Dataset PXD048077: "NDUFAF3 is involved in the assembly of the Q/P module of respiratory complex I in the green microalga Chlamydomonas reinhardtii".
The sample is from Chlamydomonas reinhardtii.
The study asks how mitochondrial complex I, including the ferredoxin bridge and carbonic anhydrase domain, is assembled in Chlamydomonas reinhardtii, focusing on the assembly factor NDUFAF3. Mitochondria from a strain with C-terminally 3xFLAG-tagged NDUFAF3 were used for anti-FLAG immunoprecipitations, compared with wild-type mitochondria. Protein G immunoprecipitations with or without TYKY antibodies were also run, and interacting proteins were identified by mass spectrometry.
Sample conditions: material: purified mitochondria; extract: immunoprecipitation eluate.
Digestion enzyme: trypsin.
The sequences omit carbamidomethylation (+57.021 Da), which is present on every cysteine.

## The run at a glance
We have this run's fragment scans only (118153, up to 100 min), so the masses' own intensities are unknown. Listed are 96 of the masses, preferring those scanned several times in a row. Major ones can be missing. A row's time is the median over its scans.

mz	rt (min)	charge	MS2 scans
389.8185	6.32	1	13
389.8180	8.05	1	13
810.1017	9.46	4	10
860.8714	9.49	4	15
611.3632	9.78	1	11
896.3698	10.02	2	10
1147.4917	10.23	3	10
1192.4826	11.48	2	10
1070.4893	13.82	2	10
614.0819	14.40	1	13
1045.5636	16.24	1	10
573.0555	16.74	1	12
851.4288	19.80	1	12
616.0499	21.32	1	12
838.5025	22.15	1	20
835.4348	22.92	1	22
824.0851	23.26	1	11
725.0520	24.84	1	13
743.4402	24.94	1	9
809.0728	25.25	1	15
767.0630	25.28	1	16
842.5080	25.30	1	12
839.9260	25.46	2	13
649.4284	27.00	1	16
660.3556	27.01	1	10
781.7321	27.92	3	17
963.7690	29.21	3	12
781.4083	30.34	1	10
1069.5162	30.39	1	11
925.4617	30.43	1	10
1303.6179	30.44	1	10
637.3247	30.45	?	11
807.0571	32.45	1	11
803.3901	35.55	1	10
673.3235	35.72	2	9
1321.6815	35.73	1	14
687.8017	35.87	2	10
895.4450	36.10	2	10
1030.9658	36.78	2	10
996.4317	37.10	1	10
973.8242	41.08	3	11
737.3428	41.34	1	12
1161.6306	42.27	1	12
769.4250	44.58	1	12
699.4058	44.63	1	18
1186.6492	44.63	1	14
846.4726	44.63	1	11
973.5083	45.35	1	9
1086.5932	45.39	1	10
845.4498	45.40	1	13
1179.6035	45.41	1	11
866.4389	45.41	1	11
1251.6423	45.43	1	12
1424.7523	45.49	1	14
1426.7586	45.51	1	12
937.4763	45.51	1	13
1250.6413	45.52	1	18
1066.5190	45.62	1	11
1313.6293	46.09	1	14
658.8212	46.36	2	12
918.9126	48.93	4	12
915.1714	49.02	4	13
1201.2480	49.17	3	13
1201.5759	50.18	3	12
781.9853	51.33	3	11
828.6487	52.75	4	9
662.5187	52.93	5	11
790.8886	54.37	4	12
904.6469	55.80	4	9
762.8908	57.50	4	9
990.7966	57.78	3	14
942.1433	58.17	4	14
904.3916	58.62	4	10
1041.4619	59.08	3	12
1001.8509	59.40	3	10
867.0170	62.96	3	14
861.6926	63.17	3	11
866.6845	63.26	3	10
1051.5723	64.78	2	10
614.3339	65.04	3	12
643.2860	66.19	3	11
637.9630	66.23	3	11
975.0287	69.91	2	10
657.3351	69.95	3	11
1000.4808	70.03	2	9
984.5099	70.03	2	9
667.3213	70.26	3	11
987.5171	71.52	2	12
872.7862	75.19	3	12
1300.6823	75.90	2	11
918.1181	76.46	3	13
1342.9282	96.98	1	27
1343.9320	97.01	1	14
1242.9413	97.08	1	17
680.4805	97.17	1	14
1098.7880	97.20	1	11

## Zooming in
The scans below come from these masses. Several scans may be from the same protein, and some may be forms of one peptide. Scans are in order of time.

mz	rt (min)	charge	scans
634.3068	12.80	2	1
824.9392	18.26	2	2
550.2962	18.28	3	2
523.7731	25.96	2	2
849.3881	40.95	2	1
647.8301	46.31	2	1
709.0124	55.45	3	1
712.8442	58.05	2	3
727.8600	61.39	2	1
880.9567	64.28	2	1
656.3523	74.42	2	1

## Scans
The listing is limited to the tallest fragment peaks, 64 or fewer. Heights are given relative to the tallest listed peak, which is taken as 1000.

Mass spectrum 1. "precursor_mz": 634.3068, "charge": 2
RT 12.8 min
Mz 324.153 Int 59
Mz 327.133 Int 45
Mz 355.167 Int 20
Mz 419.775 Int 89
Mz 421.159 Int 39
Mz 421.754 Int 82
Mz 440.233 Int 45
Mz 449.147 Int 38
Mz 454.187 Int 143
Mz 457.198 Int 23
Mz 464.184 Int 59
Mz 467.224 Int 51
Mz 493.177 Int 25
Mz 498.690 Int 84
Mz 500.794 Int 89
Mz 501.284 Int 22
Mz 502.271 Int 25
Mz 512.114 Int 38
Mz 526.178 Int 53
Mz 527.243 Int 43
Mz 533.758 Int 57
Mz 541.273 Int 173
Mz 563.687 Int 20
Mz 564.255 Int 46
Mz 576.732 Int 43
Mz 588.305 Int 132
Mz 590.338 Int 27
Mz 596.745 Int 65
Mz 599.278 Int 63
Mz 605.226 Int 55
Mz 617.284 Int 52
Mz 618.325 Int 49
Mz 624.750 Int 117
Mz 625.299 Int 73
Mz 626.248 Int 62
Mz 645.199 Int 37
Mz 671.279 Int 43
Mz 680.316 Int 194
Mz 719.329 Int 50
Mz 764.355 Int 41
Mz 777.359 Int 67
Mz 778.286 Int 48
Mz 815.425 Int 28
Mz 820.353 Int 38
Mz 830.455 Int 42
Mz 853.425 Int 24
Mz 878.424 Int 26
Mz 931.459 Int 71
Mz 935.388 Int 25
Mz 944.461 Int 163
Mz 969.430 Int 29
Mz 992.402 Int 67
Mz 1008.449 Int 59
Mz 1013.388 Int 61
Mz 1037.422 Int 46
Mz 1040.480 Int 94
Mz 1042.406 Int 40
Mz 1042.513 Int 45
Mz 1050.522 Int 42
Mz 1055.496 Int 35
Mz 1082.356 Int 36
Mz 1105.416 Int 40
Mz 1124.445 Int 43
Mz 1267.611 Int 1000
Assigned peaks:
588.305 → y5
815.425 → y8
944.461 → y9
541.273 → y10^2
680.316 → b6
777.359 → b7
878.424 → b8
625.299 → parent-18^2
1267.611 → parent
Suggested sequence: WHEGAVPTENK
Certainty: 0.99
Other candidates: -

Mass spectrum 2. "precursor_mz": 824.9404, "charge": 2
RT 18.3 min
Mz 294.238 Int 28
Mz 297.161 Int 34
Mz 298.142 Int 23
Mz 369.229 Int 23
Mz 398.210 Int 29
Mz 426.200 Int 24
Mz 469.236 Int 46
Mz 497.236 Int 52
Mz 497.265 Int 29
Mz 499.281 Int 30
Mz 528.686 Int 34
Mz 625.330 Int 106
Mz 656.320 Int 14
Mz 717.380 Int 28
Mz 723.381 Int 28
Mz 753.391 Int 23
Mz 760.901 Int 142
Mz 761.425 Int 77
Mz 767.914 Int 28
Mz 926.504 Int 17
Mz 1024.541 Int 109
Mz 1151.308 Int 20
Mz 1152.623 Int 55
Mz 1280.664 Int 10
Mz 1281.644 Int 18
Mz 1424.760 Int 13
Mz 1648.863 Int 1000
Assigned peaks:
369.229 → y3
1024.541 → y10
1152.623 → y11
760.901 → y15^2
297.161 → b4
426.200 → b5
497.236 → b6
625.330 → b7
497.265 → b11^2
1280.664 → b14
1648.863 → parent
298.142 → internal-PAE
Suggested sequence: GAPAEAKPSALSAEPPR
Certainty: 0.90
Other candidates: -

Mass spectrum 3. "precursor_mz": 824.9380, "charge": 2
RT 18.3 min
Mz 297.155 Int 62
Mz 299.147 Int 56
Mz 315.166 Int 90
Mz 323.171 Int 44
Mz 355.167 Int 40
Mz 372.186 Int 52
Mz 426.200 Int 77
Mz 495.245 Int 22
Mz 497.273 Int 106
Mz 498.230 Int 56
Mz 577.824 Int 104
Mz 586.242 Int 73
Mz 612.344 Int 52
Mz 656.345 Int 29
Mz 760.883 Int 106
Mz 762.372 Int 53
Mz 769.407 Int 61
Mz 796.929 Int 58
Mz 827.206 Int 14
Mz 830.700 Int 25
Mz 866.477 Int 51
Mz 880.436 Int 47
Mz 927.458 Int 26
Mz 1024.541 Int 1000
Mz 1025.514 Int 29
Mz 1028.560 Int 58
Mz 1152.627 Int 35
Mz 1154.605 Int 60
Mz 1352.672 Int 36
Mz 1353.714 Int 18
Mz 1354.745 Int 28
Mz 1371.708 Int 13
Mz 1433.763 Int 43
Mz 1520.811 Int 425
Same precursor as scan 2 and at about the same time. Shared peaks include that scan's b4, b5, b11^2, y10 and y11.
Assigned peaks:
656.345 → y6
769.407 → y7
1024.541 → y10
1152.627 → y11
612.344 → y12^2
1520.811 → y15
297.155 → b4
426.200 → b5
880.436 → b10
497.273 → b11^2
Suggested sequence: GAPAEAKPSALSAEPPR
Certainty: 0.80
Other candidates: anything else [0.20]

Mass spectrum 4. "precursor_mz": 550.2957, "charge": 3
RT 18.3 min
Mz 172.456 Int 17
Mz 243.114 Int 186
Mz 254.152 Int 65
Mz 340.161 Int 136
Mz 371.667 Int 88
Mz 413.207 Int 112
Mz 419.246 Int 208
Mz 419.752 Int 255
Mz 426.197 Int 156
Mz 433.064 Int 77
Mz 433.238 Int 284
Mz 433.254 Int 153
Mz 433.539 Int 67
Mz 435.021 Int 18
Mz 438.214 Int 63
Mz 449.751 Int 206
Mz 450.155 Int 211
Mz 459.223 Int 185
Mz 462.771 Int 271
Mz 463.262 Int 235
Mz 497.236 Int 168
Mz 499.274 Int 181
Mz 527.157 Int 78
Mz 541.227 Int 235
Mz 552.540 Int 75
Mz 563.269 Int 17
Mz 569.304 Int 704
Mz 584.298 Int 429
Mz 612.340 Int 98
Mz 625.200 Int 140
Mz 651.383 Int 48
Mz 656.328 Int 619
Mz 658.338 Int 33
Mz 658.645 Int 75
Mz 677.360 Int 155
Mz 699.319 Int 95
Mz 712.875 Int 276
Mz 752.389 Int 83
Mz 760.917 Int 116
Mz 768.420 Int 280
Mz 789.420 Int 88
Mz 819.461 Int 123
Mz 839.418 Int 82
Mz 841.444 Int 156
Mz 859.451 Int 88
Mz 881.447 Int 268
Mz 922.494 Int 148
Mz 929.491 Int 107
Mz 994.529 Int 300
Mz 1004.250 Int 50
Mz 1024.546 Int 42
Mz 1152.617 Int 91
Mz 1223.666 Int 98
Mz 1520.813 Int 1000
Same neutral mass as scan 2, at another charge and at about the same time. Recurring here: scan 2's b5, b6, y10, y11 and y15^2.
Assigned peaks:
569.304 → y5
656.328 → y6
1024.546 → y10
1152.617 → y11
1223.666 → y12
612.340 → y12^2
1520.813 → y15
760.917 → y15^2
426.197 → b5
497.236 → b6
752.389 → y7-17
Suggested sequence: GAPAEAKPSALSAEPPR
Certainty: 0.80
Other candidates: anything else [0.20]

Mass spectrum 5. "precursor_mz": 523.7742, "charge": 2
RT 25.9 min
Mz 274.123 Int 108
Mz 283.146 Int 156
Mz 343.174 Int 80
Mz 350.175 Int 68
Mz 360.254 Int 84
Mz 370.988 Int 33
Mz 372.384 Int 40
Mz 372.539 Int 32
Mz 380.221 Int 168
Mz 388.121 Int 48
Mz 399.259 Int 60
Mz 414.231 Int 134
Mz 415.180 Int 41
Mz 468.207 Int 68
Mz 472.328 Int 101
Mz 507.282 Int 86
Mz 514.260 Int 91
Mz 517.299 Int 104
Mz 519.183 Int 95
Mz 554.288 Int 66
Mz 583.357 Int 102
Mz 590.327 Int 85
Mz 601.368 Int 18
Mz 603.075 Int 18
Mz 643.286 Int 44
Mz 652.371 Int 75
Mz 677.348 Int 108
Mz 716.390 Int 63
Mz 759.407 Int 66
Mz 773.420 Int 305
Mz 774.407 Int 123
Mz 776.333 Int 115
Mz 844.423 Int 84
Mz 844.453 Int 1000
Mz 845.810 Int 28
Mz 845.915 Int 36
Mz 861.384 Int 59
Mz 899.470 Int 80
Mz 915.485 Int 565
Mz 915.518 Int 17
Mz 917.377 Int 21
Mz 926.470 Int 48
Assigned peaks:
472.328 → y4
601.368 → y5
716.390 → y6
773.420 → y7
844.453 → y8
915.485 → y9
274.123 → b3
583.357 → y5-18
415.180 → internal-GDEI
Suggested sequence: MAAGDEILAR
Certainty: 0.99
Other candidates: -

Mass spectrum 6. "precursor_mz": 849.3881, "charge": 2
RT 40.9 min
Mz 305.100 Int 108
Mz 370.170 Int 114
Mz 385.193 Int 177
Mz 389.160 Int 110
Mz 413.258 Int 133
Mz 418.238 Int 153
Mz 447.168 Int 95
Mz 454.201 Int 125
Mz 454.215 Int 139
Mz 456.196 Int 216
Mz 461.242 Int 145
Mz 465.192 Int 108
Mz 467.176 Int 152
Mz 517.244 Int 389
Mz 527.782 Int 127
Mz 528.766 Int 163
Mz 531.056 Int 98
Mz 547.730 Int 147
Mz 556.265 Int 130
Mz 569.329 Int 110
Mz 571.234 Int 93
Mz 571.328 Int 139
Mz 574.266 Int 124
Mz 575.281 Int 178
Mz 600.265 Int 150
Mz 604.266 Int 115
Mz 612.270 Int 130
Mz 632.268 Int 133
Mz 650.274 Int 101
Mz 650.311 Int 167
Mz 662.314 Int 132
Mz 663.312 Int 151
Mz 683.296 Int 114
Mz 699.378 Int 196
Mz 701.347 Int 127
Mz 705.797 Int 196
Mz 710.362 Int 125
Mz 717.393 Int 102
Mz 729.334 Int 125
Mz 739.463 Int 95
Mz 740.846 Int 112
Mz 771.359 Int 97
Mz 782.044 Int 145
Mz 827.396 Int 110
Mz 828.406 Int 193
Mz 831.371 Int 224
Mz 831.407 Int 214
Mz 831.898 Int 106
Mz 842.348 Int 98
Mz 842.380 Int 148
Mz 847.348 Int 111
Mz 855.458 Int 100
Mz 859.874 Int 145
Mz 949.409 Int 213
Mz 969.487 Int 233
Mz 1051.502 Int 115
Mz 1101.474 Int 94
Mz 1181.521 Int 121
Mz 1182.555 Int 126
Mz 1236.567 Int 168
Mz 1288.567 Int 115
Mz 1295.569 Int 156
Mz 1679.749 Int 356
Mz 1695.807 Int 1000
Assigned peaks:
461.242 → y4
575.281 → y5
662.314 → y6
1181.521 → y11
1295.569 → y12
517.244 → b5
828.406 → y8-18
385.193 → b4-18
1288.567 → b13-64
Suggested sequence: AMSLNMGM[+15.9949]LASNDQAK
Certainty: 0.80
Other candidates: AMSLNM[+15.9949]GMLASNDQAK [0.10]
Localization is not certain.

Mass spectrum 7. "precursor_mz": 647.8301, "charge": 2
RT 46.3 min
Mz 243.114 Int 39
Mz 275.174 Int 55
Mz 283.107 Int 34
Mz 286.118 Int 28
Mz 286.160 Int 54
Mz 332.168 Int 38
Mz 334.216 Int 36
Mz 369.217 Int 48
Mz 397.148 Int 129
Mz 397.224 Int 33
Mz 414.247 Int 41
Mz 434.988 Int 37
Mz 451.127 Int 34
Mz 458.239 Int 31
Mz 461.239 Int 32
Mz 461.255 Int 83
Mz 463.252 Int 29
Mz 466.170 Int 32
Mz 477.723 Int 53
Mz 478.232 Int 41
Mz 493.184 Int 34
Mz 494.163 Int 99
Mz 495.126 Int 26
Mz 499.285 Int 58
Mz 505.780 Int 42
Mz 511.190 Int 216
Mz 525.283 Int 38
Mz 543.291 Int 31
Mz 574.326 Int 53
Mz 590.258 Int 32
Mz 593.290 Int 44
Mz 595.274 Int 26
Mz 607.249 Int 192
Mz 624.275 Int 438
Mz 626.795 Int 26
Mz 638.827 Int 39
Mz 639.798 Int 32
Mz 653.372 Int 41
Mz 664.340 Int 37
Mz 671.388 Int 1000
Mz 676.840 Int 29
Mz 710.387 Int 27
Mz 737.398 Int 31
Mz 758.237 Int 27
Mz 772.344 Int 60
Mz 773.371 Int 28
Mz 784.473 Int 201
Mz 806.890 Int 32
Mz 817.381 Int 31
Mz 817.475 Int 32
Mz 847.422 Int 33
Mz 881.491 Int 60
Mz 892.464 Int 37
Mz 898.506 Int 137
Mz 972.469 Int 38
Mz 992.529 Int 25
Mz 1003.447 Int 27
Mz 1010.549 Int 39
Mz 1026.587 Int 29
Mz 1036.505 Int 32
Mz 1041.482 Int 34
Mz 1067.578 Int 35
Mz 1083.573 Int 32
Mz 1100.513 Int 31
Assigned peaks:
275.174 → y2
461.255 → y3
574.326 → y4
671.388 → y5
784.473 → y6
898.506 → y7
286.118 → b3
397.148 → b4
511.190 → b5
624.275 → b6
881.491 → y7-17
992.529 → y8-17
525.283 → y9-17^2
493.184 → b5-18
494.163 → b5-17
607.249 → b6-17
817.381 → b8-17
1003.447 → b9-17
638.827 → parent-18^2
397.224 → internal-PLW
Suggested sequence: NNGQ[-17.0265]NLPLWQK
Certainty: 0.30
Other candidates: N[-17.0265]NGQNLPLWQK [0.20]; NN[-17.0265]GQNLPLWQK [0.20]; anything else [0.30]
Localization is not certain.

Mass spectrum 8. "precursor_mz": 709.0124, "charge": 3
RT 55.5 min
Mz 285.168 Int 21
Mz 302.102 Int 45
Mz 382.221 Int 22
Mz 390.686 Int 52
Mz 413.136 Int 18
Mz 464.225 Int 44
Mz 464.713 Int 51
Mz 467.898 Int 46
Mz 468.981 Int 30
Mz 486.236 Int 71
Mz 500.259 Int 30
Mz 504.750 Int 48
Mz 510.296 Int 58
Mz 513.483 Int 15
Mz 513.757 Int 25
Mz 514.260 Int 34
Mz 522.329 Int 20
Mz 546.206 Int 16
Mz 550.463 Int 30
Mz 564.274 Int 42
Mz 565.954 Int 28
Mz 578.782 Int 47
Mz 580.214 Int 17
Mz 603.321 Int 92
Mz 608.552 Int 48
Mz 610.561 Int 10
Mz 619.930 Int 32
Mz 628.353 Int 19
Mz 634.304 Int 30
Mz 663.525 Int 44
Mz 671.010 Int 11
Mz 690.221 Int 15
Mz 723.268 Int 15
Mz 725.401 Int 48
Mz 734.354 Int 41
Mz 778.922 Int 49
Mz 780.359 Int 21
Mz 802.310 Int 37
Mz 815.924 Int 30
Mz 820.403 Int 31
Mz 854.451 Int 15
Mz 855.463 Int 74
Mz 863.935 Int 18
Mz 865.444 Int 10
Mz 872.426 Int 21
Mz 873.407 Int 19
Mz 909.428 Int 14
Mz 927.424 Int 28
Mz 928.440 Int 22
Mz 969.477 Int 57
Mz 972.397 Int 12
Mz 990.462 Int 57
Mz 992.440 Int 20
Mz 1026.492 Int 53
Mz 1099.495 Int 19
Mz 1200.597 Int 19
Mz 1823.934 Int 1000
Assigned peaks:
522.329 → y4
855.463 → y7
863.935 → y14^2
1823.934 → y15
302.102 → b3
780.359 → b7
390.686 → b7^2
927.424 → b8
464.225 → b8^2
1026.492 → b9
513.757 → b9^2
634.304 → b6-18
909.428 → b8-18
504.750 → b9-18^2
285.168 → internal-RQ
382.221 → internal-PRQ
628.353 → internal-PRQFV
Suggested sequence: DGEPPRQFVEN[+0.9840]GEFYVLK
Certainty: 0.85
Other candidates: anything else [0.15]

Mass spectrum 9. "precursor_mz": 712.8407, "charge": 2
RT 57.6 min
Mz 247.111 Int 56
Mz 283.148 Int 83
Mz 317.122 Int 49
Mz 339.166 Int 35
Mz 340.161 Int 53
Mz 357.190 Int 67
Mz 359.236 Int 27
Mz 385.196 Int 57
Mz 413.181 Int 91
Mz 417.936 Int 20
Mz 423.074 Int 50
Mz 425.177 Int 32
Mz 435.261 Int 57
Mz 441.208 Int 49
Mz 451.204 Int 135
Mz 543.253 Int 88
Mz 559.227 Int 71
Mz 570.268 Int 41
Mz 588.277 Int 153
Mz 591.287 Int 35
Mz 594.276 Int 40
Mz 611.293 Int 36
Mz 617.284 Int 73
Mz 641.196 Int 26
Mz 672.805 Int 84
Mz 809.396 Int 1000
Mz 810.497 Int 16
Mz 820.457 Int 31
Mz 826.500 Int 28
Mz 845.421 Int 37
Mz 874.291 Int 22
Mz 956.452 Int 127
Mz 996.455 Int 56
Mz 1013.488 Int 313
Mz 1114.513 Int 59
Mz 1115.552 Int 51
Assigned peaks:
611.293 → y4
809.396 → y6
956.452 → y7
1013.488 → y8
1114.513 → y9
594.276 → y4-17
996.455 → y8-17
451.204 → b4-18
283.148 → a2
Suggested sequence: FYTGFPTYCIR
Certainty: 0.99
Other candidates: -

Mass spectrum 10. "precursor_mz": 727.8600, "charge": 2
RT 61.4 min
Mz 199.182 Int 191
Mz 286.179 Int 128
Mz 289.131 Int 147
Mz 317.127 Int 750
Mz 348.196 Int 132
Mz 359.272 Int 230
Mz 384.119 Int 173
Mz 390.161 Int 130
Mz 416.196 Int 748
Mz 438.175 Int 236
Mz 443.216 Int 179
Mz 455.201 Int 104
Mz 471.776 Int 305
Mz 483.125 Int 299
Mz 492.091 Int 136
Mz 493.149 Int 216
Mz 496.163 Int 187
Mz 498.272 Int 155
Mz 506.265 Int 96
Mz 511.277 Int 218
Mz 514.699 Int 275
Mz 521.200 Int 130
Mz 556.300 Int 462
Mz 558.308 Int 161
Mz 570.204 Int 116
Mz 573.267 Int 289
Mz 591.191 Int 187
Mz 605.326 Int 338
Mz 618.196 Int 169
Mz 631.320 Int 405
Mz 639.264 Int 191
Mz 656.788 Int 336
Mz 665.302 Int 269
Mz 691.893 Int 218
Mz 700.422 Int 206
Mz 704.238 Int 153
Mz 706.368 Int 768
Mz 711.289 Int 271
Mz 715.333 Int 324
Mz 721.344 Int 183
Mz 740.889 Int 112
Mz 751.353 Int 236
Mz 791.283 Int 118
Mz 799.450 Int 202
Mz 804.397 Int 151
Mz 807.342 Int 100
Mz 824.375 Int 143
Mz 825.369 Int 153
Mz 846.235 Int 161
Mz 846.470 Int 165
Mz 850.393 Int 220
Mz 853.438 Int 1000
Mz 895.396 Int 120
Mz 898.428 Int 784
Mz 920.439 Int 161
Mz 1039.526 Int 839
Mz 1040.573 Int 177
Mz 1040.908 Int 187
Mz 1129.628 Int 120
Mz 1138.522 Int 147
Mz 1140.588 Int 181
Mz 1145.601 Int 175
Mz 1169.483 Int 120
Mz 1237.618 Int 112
Assigned peaks:
605.326 → y7
706.368 → y8
853.438 → y9
1039.526 → y10
317.127 → b3
416.196 → b4
850.393 → b7
289.131 → a3
Suggested sequence: GCVVWFTGLSGSGK
Certainty: 0.90
Other candidates: -

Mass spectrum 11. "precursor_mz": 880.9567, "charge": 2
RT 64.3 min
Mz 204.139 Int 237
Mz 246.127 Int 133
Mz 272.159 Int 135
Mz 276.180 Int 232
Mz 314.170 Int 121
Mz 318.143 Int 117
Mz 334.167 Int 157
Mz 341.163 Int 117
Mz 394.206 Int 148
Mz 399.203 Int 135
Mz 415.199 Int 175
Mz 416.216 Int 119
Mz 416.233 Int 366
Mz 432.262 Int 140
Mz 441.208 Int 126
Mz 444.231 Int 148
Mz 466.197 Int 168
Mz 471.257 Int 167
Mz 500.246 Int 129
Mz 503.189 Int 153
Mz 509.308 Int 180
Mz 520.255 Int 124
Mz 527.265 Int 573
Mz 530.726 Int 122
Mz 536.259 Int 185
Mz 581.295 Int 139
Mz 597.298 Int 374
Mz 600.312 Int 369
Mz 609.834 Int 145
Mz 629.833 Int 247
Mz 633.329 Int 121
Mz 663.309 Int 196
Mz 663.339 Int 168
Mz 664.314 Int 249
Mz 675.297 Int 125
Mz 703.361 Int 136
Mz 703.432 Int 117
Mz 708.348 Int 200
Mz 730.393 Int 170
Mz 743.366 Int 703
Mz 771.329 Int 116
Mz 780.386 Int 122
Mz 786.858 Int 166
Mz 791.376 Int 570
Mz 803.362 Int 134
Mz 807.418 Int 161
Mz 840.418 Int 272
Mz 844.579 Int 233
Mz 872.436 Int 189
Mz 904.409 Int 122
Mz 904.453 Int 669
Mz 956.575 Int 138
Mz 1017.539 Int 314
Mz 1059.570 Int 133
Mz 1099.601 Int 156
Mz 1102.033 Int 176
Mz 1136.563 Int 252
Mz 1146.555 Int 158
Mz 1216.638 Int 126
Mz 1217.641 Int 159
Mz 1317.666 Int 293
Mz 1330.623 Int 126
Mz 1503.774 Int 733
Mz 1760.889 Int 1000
Assigned peaks:
663.309 → y6
791.376 → y7
904.453 → y8
1017.539 → y9
1216.638 → y11
1317.666 → y12
1503.774 → y13
444.231 → b4
600.312 → y11-17^2
743.366 → y13-18^2
527.265 → b5-18
840.418 → b8-17
416.233 → a4
872.436 → parent-17^2
1217.641 → y11+i
Suggested sequence: LGSWTAQILQQEMGAK
Certainty: 0.90
Other candidates: -

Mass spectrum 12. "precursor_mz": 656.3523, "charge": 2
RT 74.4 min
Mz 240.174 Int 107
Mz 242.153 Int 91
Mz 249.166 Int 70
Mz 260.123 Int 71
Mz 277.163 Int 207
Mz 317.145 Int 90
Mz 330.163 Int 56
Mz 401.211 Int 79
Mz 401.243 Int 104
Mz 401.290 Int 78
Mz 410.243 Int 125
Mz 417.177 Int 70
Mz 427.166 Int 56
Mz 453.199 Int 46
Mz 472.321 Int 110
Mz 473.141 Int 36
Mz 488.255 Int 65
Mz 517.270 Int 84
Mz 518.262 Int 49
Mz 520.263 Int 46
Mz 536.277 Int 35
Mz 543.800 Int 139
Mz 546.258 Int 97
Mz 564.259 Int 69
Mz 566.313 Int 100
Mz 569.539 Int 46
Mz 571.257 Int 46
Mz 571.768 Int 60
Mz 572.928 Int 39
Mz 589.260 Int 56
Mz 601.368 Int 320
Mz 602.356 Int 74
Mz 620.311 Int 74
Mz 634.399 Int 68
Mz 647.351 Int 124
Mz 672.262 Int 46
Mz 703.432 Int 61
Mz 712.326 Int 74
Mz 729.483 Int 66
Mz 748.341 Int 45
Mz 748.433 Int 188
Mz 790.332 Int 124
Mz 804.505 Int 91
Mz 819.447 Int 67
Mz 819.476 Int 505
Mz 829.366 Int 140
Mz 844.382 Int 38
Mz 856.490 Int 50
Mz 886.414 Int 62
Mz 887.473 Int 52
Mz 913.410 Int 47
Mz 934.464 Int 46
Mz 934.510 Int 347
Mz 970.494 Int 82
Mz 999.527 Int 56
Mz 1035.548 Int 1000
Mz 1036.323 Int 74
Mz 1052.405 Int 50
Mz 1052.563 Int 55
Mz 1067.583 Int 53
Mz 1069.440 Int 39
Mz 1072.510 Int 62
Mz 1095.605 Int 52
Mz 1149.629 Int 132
Assigned peaks:
401.290 → y3
472.321 → y4
601.368 → y5
748.433 → y6
819.476 → y7
410.243 → y7^2
934.510 → y8
1035.548 → y9
564.259 → b5
566.313 → y10-17^2
546.258 → b5-18
647.351 → parent-18^2
Suggested sequence: YLTDAFEALLR
Certainty: 0.99
Other candidates: -

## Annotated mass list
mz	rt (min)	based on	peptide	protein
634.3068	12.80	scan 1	WHEGAVPTENK	EZY13
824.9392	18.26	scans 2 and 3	GAPAEAKPSALSAEPPR	Uncharacterized protein (A8HRZ4)
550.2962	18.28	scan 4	GAPAEAKPSALSAEPPR (uncertain)	Uncharacterized protein (A8HRZ4), if the peptide is right
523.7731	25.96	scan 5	MAAGDEILAR	Fumarylacetoacetase-like C-terminal domain-containing protein (A0A2K3D692)
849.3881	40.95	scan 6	AMSLNMGM[+15.9949]LASNDQAK (site uncertain)	Mitochondrial substrate carrier protein (A0A2K3CVN0)
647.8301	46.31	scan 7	NNGQ[-17.0265]NLPLWQK (only a guess)	Mitochondrial substrate carrier protein (A0A2K3CVN0), if the peptide is right
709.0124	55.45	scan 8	DGEPPRQFVEN[+0.9840]GEFYVLK	Uncharacterized protein (A8HRZ4)
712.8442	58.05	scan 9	FYTGFPTYCIR	Mitochondrial substrate carrier protein (A0A2K3CVN0)
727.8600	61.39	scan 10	GCVVWFTGLSGSGK	EZY13
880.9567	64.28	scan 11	LGSWTAQILQQEMGAK	gdh
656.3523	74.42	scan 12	YLTDAFEALLR	gdh

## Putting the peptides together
- Scans 1 and 10: 2 peptides of Adenylyl-sulfate kinase (EZY13, A2PZC4). These scans cover residues 44-54 and 62-75 of its 247 residues.
- Scans 2 and 8: 2 peptides of Uncharacterized protein (CHLRE_13g567600v5, A8HRZ4). These scans cover residues 59-75 and 132-149 of its 175 residues. Scans 3 and 4 may belong here too.
- Scans 6 and 9: 2 peptides of Mitochondrial substrate carrier protein (CHLRE_16g672650v5, A0A2K3CVN0). These scans cover residues 153-168 and 241-251 of its 275 residues. Scan 7 may belong here too.
- Scans 11 and 12: 2 peptides of Glutamate dehydrogenase (gdh, Q7XXT3). These scans cover residues 251-266 and 406-416 of its 448 residues.